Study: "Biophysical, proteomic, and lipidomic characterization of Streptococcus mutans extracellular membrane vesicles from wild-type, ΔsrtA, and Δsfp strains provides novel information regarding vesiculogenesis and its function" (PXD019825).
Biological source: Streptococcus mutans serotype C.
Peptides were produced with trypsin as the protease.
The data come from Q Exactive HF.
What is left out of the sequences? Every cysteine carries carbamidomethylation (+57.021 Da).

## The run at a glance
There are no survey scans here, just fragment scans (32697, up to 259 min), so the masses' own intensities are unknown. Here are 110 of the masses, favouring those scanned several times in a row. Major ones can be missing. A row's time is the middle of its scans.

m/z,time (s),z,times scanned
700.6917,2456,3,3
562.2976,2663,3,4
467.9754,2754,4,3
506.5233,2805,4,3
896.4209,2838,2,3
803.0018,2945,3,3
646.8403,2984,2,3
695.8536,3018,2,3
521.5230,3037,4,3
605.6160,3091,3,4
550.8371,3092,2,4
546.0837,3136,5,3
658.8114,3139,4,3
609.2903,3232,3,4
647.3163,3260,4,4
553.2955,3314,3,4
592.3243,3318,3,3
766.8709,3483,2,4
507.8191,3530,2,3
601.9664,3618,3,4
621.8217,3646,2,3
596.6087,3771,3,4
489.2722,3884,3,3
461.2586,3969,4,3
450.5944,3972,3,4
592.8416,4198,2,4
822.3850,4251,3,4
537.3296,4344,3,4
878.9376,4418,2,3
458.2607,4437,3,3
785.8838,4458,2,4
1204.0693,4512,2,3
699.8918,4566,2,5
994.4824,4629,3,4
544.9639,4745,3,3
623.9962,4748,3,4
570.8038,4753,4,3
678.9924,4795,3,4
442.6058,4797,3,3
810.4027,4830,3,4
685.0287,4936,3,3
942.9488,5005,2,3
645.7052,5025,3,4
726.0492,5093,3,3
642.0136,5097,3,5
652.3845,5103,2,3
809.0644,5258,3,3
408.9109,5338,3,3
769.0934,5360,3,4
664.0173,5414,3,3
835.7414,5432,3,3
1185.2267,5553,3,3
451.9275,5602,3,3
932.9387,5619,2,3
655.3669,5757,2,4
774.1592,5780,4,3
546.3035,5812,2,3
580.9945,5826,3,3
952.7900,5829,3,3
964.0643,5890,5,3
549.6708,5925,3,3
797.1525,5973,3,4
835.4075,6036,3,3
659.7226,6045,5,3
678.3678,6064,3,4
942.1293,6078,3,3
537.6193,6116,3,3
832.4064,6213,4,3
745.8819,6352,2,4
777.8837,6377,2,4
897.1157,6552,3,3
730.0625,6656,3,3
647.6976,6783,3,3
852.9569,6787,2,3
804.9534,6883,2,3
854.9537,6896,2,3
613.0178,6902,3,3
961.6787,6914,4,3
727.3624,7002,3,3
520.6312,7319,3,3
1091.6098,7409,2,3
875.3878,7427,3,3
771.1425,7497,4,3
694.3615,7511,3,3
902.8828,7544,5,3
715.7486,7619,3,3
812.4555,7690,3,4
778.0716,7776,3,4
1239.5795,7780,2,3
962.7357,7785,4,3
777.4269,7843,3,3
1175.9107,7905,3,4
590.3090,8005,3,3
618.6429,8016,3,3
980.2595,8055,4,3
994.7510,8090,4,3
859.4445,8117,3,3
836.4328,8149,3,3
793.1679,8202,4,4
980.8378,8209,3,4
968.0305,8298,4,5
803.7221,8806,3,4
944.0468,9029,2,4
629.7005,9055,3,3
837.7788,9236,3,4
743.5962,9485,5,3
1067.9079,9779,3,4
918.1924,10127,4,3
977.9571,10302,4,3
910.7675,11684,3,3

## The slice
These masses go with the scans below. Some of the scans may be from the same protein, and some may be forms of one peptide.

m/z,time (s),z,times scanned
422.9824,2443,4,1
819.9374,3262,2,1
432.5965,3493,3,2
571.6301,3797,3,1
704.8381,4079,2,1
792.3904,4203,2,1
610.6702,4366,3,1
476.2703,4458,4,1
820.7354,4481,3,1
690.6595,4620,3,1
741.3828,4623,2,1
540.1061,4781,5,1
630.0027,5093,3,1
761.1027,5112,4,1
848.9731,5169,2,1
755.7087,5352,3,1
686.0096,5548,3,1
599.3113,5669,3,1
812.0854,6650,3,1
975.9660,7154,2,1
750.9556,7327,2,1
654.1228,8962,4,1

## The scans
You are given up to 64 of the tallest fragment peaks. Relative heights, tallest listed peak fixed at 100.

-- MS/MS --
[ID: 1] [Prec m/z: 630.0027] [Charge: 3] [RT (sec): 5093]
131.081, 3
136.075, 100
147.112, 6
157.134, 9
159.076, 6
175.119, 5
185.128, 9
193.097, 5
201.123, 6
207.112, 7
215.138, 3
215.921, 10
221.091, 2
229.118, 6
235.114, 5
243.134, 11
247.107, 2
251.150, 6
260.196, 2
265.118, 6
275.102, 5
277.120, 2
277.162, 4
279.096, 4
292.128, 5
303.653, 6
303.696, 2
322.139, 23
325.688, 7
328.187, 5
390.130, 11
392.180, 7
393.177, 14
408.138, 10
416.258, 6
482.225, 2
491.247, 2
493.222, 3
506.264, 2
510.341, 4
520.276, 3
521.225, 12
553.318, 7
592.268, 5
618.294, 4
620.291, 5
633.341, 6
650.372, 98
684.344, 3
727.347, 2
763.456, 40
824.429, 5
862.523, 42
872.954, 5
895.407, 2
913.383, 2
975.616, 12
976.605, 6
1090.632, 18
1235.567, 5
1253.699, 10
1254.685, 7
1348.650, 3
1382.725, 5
Ion assignments: 131.081 -> a2, 136.075 -> imm. Y, 157.134 -> AI-CO internal, 159.076 -> b2, 175.119 -> y1, 185.128 -> AI internal, 193.097 -> GY-CO internal, 201.123 -> DI-CO internal, 215.138 -> IE-CO internal, 221.091 -> GY internal, 229.118 -> DI internal, 243.134 -> IE internal, 277.162 -> y4²⁺, 279.096 -> YD internal, 292.128 -> GYA internal, 322.139 -> b3, 325.688 -> y5²⁺, 328.187 -> DIV internal, 390.130 -> EYD-H2O internal, 392.180 -> YDI internal, 393.177 -> b4, 408.138 -> EYD internal, 416.258 -> y3, 491.247 -> YDIV internal, 506.264 -> b5, 521.225 -> IEYD internal, 553.318 -> y4, 633.341 -> y5-NH3, 650.372 -> y5, 763.456 -> y6, 862.523 -> y7, 913.383 -> b8, 975.616 -> y8, 1090.632 -> y9, 1253.699 -> y10, 1382.725 -> y11
Top hit: TGYAIEYDIVLPHQLR [0.99]
Source protein: tRNA uridine 5-carboxymethylaminomethyl modification enzyme MnmG (mnmG, Q8DRS6)

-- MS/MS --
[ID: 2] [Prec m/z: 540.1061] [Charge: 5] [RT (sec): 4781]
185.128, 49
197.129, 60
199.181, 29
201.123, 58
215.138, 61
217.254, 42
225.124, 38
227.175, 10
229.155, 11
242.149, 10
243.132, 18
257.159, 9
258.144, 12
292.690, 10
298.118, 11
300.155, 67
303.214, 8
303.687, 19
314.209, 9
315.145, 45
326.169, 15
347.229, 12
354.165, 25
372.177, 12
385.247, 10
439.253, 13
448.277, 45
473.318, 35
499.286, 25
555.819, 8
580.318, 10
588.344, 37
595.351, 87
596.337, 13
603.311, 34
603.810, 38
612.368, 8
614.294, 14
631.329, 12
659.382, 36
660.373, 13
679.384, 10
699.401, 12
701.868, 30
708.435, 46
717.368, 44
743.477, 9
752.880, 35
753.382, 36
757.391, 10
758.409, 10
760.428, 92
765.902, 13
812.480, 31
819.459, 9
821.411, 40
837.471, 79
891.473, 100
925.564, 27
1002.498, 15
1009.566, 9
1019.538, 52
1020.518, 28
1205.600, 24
Ion assignments: 257.159 -> y2-H2O, 258.144 -> y2-NH3, 499.286 -> b4, 555.819 -> y9²⁺, 595.351 -> b5-NH3, 612.368 -> b5, 699.401 -> b6, 701.868 -> y11²⁺, 743.477 -> y6, 757.391 -> y12-NH3²⁺, 765.902 -> y12²⁺, 812.480 -> b7, 821.411 -> y13-NH3²⁺, 925.564 -> b8, 1009.566 -> y8
Top hit: LKQEISLLLQQYETEHKNLLQK [0.90]
Source protein: DUF4391 domain-containing protein (IGS65_002690, A0AAX1K4G0)
Likely interfering peptide: IADIWQMTADAVRK (3+, m/z 539.95): 185.128 -> b2, 300.155 -> b3, 303.214 -> y2, 473.318 -> y4, 588.344 -> y5, 659.382 -> y6, 760.428 -> y7, 891.473 -> y8, 1205.600 -> y10

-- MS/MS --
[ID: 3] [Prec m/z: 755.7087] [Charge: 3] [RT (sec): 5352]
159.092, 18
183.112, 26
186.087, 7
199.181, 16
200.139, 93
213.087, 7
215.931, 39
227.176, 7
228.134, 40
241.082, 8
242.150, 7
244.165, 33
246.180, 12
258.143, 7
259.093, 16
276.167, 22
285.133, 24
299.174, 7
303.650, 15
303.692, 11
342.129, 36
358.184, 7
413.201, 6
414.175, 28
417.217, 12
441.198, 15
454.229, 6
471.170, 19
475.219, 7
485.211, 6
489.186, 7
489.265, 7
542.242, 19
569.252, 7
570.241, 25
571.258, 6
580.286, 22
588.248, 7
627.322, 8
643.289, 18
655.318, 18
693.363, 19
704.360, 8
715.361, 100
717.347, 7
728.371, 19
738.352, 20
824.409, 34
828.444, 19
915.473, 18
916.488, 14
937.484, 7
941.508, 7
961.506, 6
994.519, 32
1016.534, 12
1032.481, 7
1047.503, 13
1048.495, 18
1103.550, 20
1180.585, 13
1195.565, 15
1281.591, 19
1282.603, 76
Ion assignments: 213.087 -> b2-H2O, 258.143 -> y2-NH3, 342.129 -> b3-H2O, 358.184 -> y6²⁺, 441.198 -> PEDV internal, 471.170 -> b4-H2O, 489.186 -> b4, 489.265 -> y4, 569.252 -> PEDVQ internal, 570.241 -> b5-H2O, 588.248 -> b5, 715.361 -> y6, 828.444 -> y7, 915.473 -> y8, 1016.534 -> y9, 1103.550 -> y10
Top hit: ETEEVYIQGLSTSLPEDVQK [0.90]
Source protein: tRNA uridine 5-carboxymethylaminomethyl modification enzyme MnmG (mnmG, Q8DRS6)

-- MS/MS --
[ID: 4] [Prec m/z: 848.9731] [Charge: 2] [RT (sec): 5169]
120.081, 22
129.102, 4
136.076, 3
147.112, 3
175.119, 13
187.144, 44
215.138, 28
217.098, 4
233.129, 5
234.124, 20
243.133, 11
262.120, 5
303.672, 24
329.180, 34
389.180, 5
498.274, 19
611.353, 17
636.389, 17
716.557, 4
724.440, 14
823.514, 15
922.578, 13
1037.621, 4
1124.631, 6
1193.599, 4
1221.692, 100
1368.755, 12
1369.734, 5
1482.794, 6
Ion assignments: 120.081 -> imm. F, 175.119 -> y1, 187.144 -> a2, 215.138 -> b2, 329.180 -> b3, 498.274 -> y4, 611.353 -> y5, 724.440 -> y6, 823.514 -> y7, 922.578 -> y8, 1037.621 -> y9, 1124.631 -> y10, 1221.692 -> y11, 1368.755 -> y12, 1482.794 -> y13
Top hit: TINFPSDVVLISVHR [0.99]
Source protein: Trk system potassium uptake protein TrkA (IGS65_000925, A0AAX1K3D4)

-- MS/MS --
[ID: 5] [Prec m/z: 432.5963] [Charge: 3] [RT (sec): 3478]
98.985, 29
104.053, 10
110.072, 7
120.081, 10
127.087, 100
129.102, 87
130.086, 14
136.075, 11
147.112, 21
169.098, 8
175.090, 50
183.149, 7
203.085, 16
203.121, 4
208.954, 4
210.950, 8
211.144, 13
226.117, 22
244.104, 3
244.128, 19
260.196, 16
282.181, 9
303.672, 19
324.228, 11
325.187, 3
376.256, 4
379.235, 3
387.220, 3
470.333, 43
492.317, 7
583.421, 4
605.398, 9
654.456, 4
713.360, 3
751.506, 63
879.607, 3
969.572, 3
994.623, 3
Ion assignments: 104.053 -> imm. M, 129.102 -> y1-H2O, 130.086 -> y1-NH3, 147.112 -> y1, 175.090 -> a2, 203.085 -> b2, 260.196 -> y2, 282.181 -> PAL internal, 324.228 -> LPL internal, 376.256 -> y7²⁺, 379.235 -> PALP internal, 470.333 -> y4, 492.317 -> PALPL internal, 583.421 -> y5, 605.398 -> PALPLL internal, 654.456 -> y6, 713.360 -> b7, 751.506 -> y7, 879.607 -> y8, 994.623 -> y9
Top hit: AMVDKPALPLLK [0.99]
Source protein: Elongation factor Ts (tsf, Q8DS12)

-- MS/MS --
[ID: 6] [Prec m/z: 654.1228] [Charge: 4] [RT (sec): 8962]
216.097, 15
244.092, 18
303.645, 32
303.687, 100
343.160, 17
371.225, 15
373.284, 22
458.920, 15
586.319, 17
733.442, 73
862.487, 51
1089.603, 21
Ion assignments: 216.097 -> SQ internal, 244.092 -> NE internal, 343.160 -> NEV internal, 371.225 -> LASV internal, 373.284 -> y3, 586.319 -> b6, 733.442 -> y7, 862.487 -> y8, 1089.603 -> y10
Top hit: VSQASLLASVIINEVNIESTATLLK [0.60]; alternatively anything else [0.40]
Source protein: Trk system potassium uptake protein TrkA (IGS65_000925, A0AAX1K3D4), if the peptide is right

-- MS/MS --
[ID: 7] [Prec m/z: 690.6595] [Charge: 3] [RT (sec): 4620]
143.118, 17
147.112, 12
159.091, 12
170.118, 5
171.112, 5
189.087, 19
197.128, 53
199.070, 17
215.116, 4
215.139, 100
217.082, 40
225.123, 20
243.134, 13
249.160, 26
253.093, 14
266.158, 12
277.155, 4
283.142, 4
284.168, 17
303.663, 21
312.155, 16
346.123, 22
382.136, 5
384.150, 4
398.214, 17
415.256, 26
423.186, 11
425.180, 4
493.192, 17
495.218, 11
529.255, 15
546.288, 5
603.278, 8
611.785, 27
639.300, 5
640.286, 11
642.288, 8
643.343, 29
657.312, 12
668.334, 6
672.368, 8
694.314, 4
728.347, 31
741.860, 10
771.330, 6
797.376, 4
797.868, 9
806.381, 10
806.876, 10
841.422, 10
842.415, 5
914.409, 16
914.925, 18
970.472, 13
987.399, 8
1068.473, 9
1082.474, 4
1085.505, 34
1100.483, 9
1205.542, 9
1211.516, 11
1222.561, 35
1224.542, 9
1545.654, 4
Ion assignments: 147.112 -> y1, 189.087 -> SE-CO internal, 199.070 -> SE-H2O internal, 215.139 -> a2, 217.082 -> SE internal, 225.123 -> b2-H2O, 243.134 -> b2, 253.093 -> HD internal, 284.168 -> y2, 312.155 -> b3-H2O, 346.123 -> SEE internal, 382.136 -> HDE internal, 398.214 -> y3, 493.192 -> SEEF internal, 495.218 -> IHDE internal, 529.255 -> y4, 603.278 -> y10-NH3²⁺, 611.785 -> y10²⁺, 640.286 -> y5-NH3, 657.312 -> y5, 668.334 -> y11²⁺, 728.347 -> y6, 741.860 -> y12²⁺, 797.376 -> y13-H2O²⁺, 797.868 -> y13-NH3²⁺, 806.381 -> y13²⁺, 806.876 -> y13²⁺ iso1, 841.422 -> y7, 914.409 -> y15²⁺, 970.472 -> y8, 1068.473 -> y9-NH3, 1082.474 -> b9-H2O, 1085.505 -> y9, 1100.483 -> b9, 1205.542 -> y10-NH3, 1211.516 -> b10-H2O, 1222.561 -> y10
Top hit: ELSEEFIHDELAQMNHK [0.99]
Source protein: Elongation factor Ts (tsf, Q8DS12)

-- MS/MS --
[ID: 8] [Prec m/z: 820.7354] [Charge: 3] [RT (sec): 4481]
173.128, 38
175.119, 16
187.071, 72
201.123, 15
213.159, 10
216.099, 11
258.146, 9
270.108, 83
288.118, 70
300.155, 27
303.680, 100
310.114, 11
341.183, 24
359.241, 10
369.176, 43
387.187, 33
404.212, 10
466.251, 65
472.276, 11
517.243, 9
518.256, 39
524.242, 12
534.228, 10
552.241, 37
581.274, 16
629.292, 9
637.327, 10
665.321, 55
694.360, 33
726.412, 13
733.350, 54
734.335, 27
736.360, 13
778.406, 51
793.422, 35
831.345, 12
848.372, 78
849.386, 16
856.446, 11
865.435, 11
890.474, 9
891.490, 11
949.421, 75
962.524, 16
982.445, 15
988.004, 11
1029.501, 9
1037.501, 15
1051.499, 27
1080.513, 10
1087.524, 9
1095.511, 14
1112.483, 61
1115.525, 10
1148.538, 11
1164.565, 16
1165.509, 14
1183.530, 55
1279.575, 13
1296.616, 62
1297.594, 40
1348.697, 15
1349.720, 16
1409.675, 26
Ion assignments: 173.128 -> TV-CO internal, 187.071 -> b2, 201.123 -> TV internal, 213.159 -> VL internal, 216.099 -> SQ internal, 258.146 -> y2-H2O, 270.108 -> b3-H2O, 288.118 -> b3, 300.155 -> LEG internal, 310.114 -> GDH internal, 369.176 -> b4-H2O, 387.187 -> b4, 404.212 -> y3, 517.243 -> b10-H2O²⁺, 518.256 -> y4, 629.292 -> y5-NH3, 733.350 -> y6, 831.345 -> y7-NH3, 848.372 -> y7, 949.421 -> y8, 1037.501 -> y18²⁺, 1051.499 -> b10, 1112.483 -> y9, 1148.538 -> b21-H2O²⁺, 1165.509 -> y10-H2O, 1183.530 -> y10, 1279.575 -> y11-NH3, 1296.616 -> y11, 1348.697 -> b13, 1409.675 -> y12
Top hit: GETVLLEGDHILAYTN[Deamidated]SQNQEK [0.65]; alternatively GETVLLEGDHILAYTNSQ[Deamidated]NQEK [0.30]
Same sequence; the site is what is uncertain.
Source protein: Trk system potassium uptake protein TrkA (IGS65_000925, A0AAX1K3D4)

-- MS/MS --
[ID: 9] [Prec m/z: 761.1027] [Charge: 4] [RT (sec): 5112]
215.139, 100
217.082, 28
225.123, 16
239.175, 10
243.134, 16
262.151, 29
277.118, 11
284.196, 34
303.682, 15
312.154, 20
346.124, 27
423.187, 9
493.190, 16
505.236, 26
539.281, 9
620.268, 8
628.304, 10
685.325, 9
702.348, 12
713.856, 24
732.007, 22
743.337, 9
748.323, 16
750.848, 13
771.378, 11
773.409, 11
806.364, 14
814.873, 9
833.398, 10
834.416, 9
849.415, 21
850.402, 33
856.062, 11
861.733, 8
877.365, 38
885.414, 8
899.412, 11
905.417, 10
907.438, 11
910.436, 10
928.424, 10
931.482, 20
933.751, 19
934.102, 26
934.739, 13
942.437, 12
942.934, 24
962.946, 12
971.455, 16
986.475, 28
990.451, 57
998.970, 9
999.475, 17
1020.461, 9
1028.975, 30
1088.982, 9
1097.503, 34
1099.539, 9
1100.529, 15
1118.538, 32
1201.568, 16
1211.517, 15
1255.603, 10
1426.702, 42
Compared with scan 7, the neutral mass is about 971.43 Da heavier. The peaks in common include scan 7's b2. Moved by the same mass, divided by the ion's charge: that scan's y1 to 1118.538 (y9 here), y2 to 1255.603 (y10 here), y10²⁺ to 1097.503 (y18²⁺ here).
Ion assignments: 215.139 -> a2, 217.082 -> SE internal, 225.123 -> b2-H2O, 243.134 -> b2, 262.151 -> y2, 277.118 -> EF internal, 312.154 -> b3-H2O, 346.124 -> SEE internal, 493.190 -> SEEF internal, 505.236 -> y4, 620.268 -> y5, 628.304 -> y10²⁺, 685.325 -> y11²⁺, 732.007 -> y18³⁺, 748.323 -> y6, 750.848 -> y12²⁺, 806.364 -> y13-NH3²⁺, 814.873 -> y13²⁺, 850.402 -> y14²⁺, 861.733 -> y21³⁺, 877.365 -> y7, 933.751 -> y23³⁺, 962.946 -> y16-NH3²⁺, 971.455 -> y16²⁺, 990.451 -> y8, 1020.461 -> y17-NH3²⁺, 1028.975 -> y17²⁺, 1088.982 -> y18-NH3²⁺, 1097.503 -> y18²⁺, 1100.529 -> y9-H2O, 1118.538 -> y9, 1211.517 -> b10-H2O, 1255.603 -> y10
Top hit: ELSEEFIHDELAQMNHKIEQDNESR [0.99]
Source protein: Elongation factor Ts (tsf, Q8DS12)
Likely interfering peptide: IGIIDNNNPETIHFYASSFK (3+, m/z 760.71): 284.196 -> b3, 539.281 -> y5, 702.348 -> y6, 849.415 -> y7, 986.475 -> y8, 1426.702 -> y12

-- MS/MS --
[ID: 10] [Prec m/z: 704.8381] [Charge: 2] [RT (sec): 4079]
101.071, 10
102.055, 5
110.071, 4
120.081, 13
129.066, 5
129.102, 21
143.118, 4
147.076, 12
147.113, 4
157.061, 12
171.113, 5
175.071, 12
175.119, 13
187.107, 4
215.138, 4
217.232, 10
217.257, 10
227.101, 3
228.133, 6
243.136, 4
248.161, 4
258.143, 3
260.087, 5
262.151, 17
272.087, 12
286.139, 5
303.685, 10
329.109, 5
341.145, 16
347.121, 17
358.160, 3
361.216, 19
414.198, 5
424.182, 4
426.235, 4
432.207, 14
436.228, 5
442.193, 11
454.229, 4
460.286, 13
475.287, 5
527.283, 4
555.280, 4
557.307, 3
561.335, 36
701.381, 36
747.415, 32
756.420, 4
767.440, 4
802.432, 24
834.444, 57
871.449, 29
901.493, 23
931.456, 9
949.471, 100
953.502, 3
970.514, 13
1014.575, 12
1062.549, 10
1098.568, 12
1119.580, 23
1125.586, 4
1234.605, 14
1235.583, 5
Ion assignments: 143.118 -> GL-CO internal, 147.076 -> a2, 157.061 -> b2-H2O, 171.113 -> GL internal, 175.071 -> b2, 175.119 -> y1, 187.107 -> VS internal, 260.087 -> SDG internal, 262.151 -> y2, 272.087 -> b3-H2O, 286.139 -> DGL internal, 329.109 -> b4-H2O, 347.121 -> b4, 361.216 -> y3, 442.193 -> b5-H2O, 460.286 -> y4, 561.335 -> y5, 747.415 -> y6, 834.444 -> y7, 931.456 -> y8-H2O, 949.471 -> y8, 1062.549 -> y9, 1119.580 -> y10, 1234.605 -> y11
Top hit: SSDGLN[Deamidated]SWTVVSR [0.99]
Source protein: DUF4391 domain-containing protein (IGS65_002690, A0AAX1K4G0)

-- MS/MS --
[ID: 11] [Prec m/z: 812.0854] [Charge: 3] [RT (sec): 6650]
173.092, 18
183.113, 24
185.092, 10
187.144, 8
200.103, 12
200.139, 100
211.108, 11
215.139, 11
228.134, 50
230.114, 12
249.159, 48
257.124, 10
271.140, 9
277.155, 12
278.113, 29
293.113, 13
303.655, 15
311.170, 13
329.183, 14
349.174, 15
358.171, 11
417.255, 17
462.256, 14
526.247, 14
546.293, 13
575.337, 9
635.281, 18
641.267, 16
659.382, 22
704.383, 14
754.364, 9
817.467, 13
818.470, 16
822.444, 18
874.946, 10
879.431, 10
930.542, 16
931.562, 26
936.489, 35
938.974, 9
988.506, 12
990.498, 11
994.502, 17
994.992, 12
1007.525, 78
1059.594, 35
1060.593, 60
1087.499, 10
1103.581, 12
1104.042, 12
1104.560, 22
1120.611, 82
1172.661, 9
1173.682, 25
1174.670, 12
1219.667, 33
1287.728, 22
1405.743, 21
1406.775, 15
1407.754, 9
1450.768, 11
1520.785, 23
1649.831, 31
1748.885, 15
Ion assignments: 187.144 -> LT-CO internal, 200.139 -> a2, 211.108 -> b2-NH3, 215.139 -> LT internal, 228.134 -> b2, 230.114 -> TQ internal, 249.159 -> YL-CO internal, 257.124 -> QQ internal, 277.155 -> YL internal, 278.113 -> NY internal, 311.170 -> b3-H2O, 329.183 -> b3, 358.171 -> TQQ internal, 417.255 -> y3, 546.293 -> y4, 659.382 -> y5, 822.444 -> y6, 874.946 -> y14²⁺, 936.489 -> y7, 938.974 -> y15²⁺, 990.498 -> y8-NH3, 994.502 -> y16-NH3²⁺, 1007.525 -> y8, 1103.581 -> y9-NH3, 1104.042 -> y18²⁺, 1120.611 -> y9, 1219.667 -> y10, 1405.743 -> y11, 1520.785 -> y12, 1649.831 -> y13, 1748.885 -> y14
Top hit: NLTTQQVEDWVIANYLENRK [0.99]
Source protein: DUF4391 domain-containing protein (IGS65_002690, A0AAX1K4G0)

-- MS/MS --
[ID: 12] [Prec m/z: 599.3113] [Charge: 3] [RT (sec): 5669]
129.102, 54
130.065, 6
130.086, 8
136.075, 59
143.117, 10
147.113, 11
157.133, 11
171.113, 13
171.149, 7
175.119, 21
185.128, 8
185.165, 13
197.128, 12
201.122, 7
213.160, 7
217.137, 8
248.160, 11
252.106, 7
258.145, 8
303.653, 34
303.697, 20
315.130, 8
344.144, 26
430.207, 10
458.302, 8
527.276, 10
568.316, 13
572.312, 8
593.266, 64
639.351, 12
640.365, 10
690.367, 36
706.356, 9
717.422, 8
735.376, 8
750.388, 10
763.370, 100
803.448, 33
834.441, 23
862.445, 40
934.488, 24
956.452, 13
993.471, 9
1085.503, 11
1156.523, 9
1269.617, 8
Ion assignments: 129.102 -> y1-H2O, 130.086 -> y1-NH3, 136.075 -> imm. Y, 143.117 -> IG-CO internal, 147.113 -> y1, 171.113 -> IG internal, 185.165 -> LV-CO internal, 201.122 -> VT internal, 213.160 -> LV internal, 248.160 -> y2, 344.144 -> IDD internal, 430.207 -> b4, 593.266 -> b5, 690.367 -> y6, 706.356 -> b6, 735.376 -> a7, 763.370 -> b7, 803.448 -> y7, 834.441 -> a8, 862.445 -> b8, 934.488 -> y8, 993.471 -> b9
Top hit: RSDAYIGVMIDDLVTK [0.99]
Source protein: tRNA uridine 5-carboxymethylaminomethyl modification enzyme MnmG (mnmG, Q8DRS6)

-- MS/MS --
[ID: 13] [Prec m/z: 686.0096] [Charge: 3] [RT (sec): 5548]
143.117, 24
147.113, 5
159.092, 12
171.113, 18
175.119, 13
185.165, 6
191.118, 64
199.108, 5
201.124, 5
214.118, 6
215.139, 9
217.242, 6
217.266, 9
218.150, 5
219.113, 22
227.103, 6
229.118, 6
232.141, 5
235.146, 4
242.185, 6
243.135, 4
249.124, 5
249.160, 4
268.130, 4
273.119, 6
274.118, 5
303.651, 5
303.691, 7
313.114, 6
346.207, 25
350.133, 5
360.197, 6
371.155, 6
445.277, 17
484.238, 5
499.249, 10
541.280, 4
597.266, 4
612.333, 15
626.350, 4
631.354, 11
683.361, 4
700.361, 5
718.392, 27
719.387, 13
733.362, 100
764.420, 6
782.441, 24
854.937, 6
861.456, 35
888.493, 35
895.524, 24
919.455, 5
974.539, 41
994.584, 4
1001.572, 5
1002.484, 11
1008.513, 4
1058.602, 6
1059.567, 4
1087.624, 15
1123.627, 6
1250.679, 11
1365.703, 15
Ion assignments: 175.119 -> y1, 191.118 -> a2, 219.113 -> b2, 232.141 -> y2, 242.185 -> LK internal, 273.119 -> SNA internal, 350.133 -> ADY internal, 360.197 -> y3, 683.361 -> y11²⁺, 733.362 -> y6, 854.937 -> y15²⁺, 861.456 -> y7, 919.455 -> y16²⁺, 974.539 -> y8, 1087.624 -> y9, 1250.679 -> y10, 1365.703 -> y11
Top hit: AFESNAADYILKPFEQGR [0.99]
Source protein: Sensory transduction protein LytR (lytR, Q8DVB7)

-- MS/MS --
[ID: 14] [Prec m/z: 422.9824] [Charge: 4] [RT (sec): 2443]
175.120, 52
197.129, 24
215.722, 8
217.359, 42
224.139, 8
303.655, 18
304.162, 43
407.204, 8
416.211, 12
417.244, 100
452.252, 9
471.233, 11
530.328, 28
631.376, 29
Ion assignments: 175.120 -> y1, 224.139 -> b2-H2O, 304.162 -> y2, 407.204 -> b7-H2O²⁺, 416.211 -> b7²⁺, 417.244 -> y3, 452.252 -> b4-H2O, 471.233 -> b8-H2O²⁺, 530.328 -> y4, 631.376 -> y5
Top hit: QLLDSHHQVTIIER [0.90]
Source protein: Trk system potassium uptake protein TrkA (IGS65_000925, A0AAX1K3D4)

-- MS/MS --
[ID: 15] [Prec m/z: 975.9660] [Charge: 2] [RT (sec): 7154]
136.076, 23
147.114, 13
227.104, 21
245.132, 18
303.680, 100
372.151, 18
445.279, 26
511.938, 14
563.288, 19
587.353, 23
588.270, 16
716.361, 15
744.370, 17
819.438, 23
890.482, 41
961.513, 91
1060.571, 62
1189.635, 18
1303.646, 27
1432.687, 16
Ion assignments: 147.114 -> y1, 372.151 -> b4, 445.279 -> y4, 587.353 -> y6, 819.438 -> y8, 890.482 -> y9, 961.513 -> y10, 1060.571 -> y11, 1189.635 -> y12, 1303.646 -> y13, 1432.687 -> y14
Top hit: AANDFENEVAATMAAALNK [0.99]
Source protein: Elongation factor Ts (tsf, Q8DS12)

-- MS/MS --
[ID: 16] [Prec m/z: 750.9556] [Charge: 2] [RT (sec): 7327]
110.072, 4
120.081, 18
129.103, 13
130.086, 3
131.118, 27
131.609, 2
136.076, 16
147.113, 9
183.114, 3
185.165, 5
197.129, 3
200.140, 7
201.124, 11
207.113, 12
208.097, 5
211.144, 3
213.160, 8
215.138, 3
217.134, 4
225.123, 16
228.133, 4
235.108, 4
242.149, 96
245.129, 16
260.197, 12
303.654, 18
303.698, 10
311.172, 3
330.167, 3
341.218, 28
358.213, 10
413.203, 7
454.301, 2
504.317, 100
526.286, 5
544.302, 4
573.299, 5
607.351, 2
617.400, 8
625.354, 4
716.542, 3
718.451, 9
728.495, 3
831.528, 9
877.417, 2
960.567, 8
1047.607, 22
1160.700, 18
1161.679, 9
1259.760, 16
Ion assignments: 120.081 -> imm. F, 129.103 -> y1-H2O, 130.086 -> y1-NH3, 147.113 -> y1, 183.114 -> LS-H2O internal, 185.165 -> VL-CO internal, 197.129 -> LT-H2O internal, 200.140 -> QV-CO internal, 201.124 -> LS internal, 211.144 -> IP internal, 213.160 -> VL internal, 215.138 -> LT internal, 217.134 -> PF-CO internal, 225.123 -> b2-NH3, 228.133 -> QV internal, 242.149 -> b2, 245.129 -> PF internal, 260.197 -> y2, 330.167 -> LSE internal, 341.218 -> b3, 358.213 -> IPF internal, 454.301 -> b4, 504.317 -> y4, 617.400 -> y5, 718.451 -> y6, 831.528 -> y7, 960.567 -> y8, 1047.607 -> y9, 1160.700 -> y10, 1259.760 -> y11
Top hit: LQVLSELTIPFLK [0.99]
Source protein: Ribosomal RNA small subunit methyltransferase G (rsmG, Q93D95)

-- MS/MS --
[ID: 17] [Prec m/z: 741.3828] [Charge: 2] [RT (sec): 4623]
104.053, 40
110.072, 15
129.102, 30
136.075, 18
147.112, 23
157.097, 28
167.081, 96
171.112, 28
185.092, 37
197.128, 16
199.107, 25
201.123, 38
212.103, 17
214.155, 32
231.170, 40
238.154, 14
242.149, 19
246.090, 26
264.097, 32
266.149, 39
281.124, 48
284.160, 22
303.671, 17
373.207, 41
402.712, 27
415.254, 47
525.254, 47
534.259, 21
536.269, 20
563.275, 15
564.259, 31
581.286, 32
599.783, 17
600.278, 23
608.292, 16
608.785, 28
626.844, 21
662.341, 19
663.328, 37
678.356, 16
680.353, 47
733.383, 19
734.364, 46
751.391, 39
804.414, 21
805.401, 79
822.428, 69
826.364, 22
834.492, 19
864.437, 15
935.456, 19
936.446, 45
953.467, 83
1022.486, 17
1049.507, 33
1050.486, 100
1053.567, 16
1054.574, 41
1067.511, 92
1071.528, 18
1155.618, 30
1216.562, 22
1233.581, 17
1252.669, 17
Ion assignments: 104.053 -> imm. M, 110.072 -> imm. H, 157.097 -> PS-CO internal, 167.081 -> PS-H2O internal, 171.112 -> VA internal, 185.092 -> PS internal, 212.103 -> NP internal, 214.155 -> a2, 231.170 -> y2, 242.149 -> b2, 246.090 -> MN internal, 266.149 -> PSV-H2O internal, 284.160 -> PSV internal, 402.712 -> b8-H2O²⁺, 415.254 -> y4, 525.254 -> b10-H2O²⁺, 534.259 -> b10²⁺, 563.275 -> b5-H2O, 564.259 -> b5-NH3, 581.286 -> b5, 662.341 -> b6-H2O, 663.328 -> b6-NH3, 680.353 -> b6, 733.383 -> b7-H2O, 734.364 -> b7-NH3, 751.391 -> b7, 804.414 -> b8-H2O, 805.401 -> b8-NH3, 822.428 -> b8, 935.456 -> b9-H2O, 936.446 -> b9-NH3, 953.467 -> b9, 1049.507 -> b10-H2O, 1050.486 -> b10-NH3, 1067.511 -> b10, 1233.581 -> b12-H2O
Top hit: QLAMHVAAMNPSVL [0.99]
Source protein: Elongation factor Ts (tsf, Q8DS12)

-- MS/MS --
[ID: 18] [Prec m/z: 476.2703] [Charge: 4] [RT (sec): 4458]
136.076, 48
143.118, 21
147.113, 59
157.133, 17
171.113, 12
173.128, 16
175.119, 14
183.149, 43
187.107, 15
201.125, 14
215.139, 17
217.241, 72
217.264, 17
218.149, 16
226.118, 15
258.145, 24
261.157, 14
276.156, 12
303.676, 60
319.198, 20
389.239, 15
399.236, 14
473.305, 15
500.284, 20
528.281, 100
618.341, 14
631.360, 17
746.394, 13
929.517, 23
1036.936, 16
Ion assignments: 147.113 -> y1, 201.125 -> y2-NH3, 218.149 -> y2, 319.198 -> y3, 399.236 -> b3, 500.284 -> a4, 528.281 -> b4, 618.341 -> y6, 631.360 -> y12²⁺, 929.517 -> y9
Top hit: RIEELGFKPLTDALTAK [0.90]
Source protein: tRNA uridine 5-carboxymethylaminomethyl modification enzyme MnmG (mnmG, Q8DRS6)

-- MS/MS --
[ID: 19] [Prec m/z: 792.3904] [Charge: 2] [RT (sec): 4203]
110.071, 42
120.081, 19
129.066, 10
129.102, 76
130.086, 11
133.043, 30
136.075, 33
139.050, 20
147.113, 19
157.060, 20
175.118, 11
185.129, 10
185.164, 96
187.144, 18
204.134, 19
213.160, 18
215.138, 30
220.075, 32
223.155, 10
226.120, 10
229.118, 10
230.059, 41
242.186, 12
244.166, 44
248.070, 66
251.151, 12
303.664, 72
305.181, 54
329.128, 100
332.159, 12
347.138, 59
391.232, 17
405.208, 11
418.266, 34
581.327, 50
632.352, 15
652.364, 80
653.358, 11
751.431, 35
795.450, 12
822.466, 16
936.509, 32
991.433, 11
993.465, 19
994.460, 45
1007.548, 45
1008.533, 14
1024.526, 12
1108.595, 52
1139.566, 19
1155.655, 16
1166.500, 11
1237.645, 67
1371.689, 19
Ion assignments: 129.102 -> y1-H2O, 130.086 -> y1-NH3, 133.043 -> a1, 136.075 -> imm. Y, 147.113 -> y1, 187.144 -> LT-CO internal, 204.134 -> y2, 215.138 -> LT internal, 220.075 -> a2, 229.118 -> VE internal, 230.059 -> b2-H2O, 248.070 -> b2, 305.181 -> y3, 329.128 -> b3-H2O, 347.138 -> b3, 418.266 -> y4, 581.327 -> y5, 652.364 -> y6, 751.431 -> y7, 822.466 -> y8, 936.509 -> y9, 1007.548 -> y10, 1108.595 -> y11, 1166.500 -> b11, 1237.645 -> y12
Top hit: CSVETANAVAYLTGK [0.99]
Source protein: Trk system potassium uptake protein TrkA (IGS65_000925, A0AAX1K3D4)

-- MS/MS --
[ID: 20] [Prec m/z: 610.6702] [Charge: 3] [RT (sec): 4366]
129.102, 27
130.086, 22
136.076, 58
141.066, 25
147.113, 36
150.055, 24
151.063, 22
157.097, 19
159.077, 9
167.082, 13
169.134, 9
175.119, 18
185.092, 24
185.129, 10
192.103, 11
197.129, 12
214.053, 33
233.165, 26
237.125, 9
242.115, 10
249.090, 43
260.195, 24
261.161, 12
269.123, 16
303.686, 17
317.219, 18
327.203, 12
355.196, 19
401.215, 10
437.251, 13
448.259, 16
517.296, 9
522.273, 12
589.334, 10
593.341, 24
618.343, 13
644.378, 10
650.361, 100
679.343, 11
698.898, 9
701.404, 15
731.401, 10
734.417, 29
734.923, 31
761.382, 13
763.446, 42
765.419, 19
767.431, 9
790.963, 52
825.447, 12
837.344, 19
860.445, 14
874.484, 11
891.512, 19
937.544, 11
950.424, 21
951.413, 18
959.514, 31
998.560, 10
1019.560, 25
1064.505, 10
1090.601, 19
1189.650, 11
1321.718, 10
Ion assignments: 136.076 -> imm. Y, 141.066 -> b2-H2O, 159.077 -> b2, 175.119 -> y1, 242.115 -> PSG internal, 269.123 -> b3-H2O, 327.203 -> LGGV internal, 355.196 -> PSGL internal, 437.251 -> y3, 593.341 -> y5, 650.361 -> y6, 763.446 -> y7, 874.484 -> y8-NH3, 891.512 -> y8, 1019.560 -> y10, 1090.601 -> y11
Top hit: GTQPSGLVAGAQLGGVYVR [0.90]
Source protein: DUF4391 domain-containing protein (IGS65_002690, A0AAX1K4G0)

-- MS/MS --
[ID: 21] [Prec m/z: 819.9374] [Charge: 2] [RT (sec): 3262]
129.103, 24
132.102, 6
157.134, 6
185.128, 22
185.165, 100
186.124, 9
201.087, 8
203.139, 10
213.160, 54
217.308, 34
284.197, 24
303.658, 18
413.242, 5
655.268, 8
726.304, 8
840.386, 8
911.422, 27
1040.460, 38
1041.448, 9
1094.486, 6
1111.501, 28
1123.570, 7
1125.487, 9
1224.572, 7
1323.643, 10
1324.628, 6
Ion assignments: 132.102 -> y1, 185.128 -> y2-H2O, 185.165 -> a2, 186.124 -> GK internal, 201.087 -> AE internal, 203.139 -> y2, 213.160 -> b2, 284.197 -> b3, 413.242 -> b4, 655.268 -> PANNEE internal, 1123.570 -> b11, 1323.643 -> b13
Top hit: VIAEGKPANNEEALAL [0.90]
Source protein: Elongation factor Ts (tsf, Q8DS12)

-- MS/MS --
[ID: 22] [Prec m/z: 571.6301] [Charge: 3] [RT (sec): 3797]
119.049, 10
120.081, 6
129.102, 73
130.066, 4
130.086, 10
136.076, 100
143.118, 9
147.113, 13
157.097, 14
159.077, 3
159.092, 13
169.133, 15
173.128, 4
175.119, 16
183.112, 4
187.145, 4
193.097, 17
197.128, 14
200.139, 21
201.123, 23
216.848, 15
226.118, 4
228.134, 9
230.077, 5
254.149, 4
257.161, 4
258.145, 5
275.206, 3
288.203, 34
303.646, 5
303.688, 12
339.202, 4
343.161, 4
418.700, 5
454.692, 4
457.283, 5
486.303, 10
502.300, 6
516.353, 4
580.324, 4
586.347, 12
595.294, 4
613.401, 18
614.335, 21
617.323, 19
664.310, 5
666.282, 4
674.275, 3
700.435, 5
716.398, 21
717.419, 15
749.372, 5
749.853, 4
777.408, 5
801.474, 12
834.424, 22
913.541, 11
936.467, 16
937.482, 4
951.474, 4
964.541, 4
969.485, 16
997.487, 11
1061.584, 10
Ion assignments: 129.102 -> y1-H2O, 130.086 -> y1-NH3, 136.076 -> imm. Y, 147.113 -> y1, 159.092 -> imm. W, 257.161 -> y2-H2O, 258.145 -> y2-NH3, 343.161 -> DNL internal, 502.300 -> y4, 586.347 -> a5, 614.335 -> b5, 617.323 -> y5, 716.398 -> y6, 777.408 -> b6, 834.424 -> b7, 936.467 -> y8, 997.487 -> b8
Top hit: LRGTWYGYVDNLQK [0.99]
Source protein: DUF4391 domain-containing protein (IGS65_002690, A0AAX1K4G0)
Likely interfering peptide: GVNIEAVHFASPPYTSPGALKK (4+, m/z 571.56): 157.097 -> b2, 275.206 -> y2, 516.353 -> y5, 613.401 -> y6, 700.435 -> y7, 964.541 -> y9

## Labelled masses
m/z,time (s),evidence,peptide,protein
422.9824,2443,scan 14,QLLDSHHQVTIIER,Trk system potassium uptake protein TrkA (A0AAX1K3D4)
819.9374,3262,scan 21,VIAEGKPANNEEALAL,tsf
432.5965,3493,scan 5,AMVDKPALPLLK,tsf
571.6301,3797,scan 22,LRGTWYGYVDNLQK,DUF4391 domain-containing protein (A0AAX1K4G0)
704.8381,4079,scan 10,SSDGLN[Deamidated]SWTVVSR,DUF4391 domain-containing protein (A0AAX1K4G0)
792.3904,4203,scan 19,CSVETANAVAYLTGK,Trk system potassium uptake protein TrkA (A0AAX1K3D4)
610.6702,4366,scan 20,GTQPSGLVAGAQLGGVYVR,DUF4391 domain-containing protein (A0AAX1K4G0)
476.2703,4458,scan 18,RIEELGFKPLTDALTAK,mnmG
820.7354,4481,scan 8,GETVLLEGDHILAYTN[Deamidated]SQNQEK (site uncertain),Trk system potassium uptake protein TrkA (A0AAX1K3D4)
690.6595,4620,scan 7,ELSEEFIHDELAQMNHK,tsf
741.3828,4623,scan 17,QLAMHVAAMNPSVL,tsf
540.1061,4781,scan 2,LKQEISLLLQQYETEHKNLLQK,DUF4391 domain-containing protein (A0AAX1K4G0)
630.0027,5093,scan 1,TGYAIEYDIVLPHQLR,mnmG
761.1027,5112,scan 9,ELSEEFIHDELAQMNHKIEQDNESR,tsf
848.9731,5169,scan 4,TINFPSDVVLISVHR,Trk system potassium uptake protein TrkA (A0AAX1K3D4)
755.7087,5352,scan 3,ETEEVYIQGLSTSLPEDVQK,mnmG
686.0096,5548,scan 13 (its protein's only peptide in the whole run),AFESNAADYILKPFEQGR,lytR (rests on one peptide)
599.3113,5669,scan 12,RSDAYIGVMIDDLVTK,mnmG
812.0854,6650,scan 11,NLTTQQVEDWVIANYLENRK,DUF4391 domain-containing protein (A0AAX1K4G0)
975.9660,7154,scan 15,AANDFENEVAATMAAALNK,tsf
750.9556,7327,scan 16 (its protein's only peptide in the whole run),LQVLSELTIPFLK,rsmG (rests on one peptide)
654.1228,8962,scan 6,VSQASLLASVIINEVNIESTATLLK (uncertain),"Trk system potassium uptake protein TrkA (A0AAX1K3D4), if the peptide is right"

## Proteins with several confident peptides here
- Scans 1, 3, 12 and 18: 4 peptides of tRNA uridine 5-carboxymethylaminomethyl modification enzyme MnmG (mnmG, Q8DRS6). These scans cover residues 306-325, 342-357, 408-423 and 497-513 of its 631 residues.
- Scans 2, 10, 11, 20 and 22: 5 peptides of DUF4391 domain-containing protein (IGS65_002690, A0AAX1K4G0). These scans cover residues 46-67, 142-155, 198-216, 280-299 and 361-373 of its 378 residues.
- Scans 4, 8, 14 and 19: 4 peptides of Trk system potassium uptake protein TrkA (IGS65_000925, A0AAX1K3D4). These scans cover residues 18-31, 62-76, 169-183 and 192-213 of its 219 residues. Scan 6 may belong here too.
- Scans 5, 7, 9, 15, 17 and 21: 6 peptides of Elongation factor Ts (tsf, Q8DS12). These scans cover residues 99-114, 181-194, 198-234 and 330-348 of its 348 residues.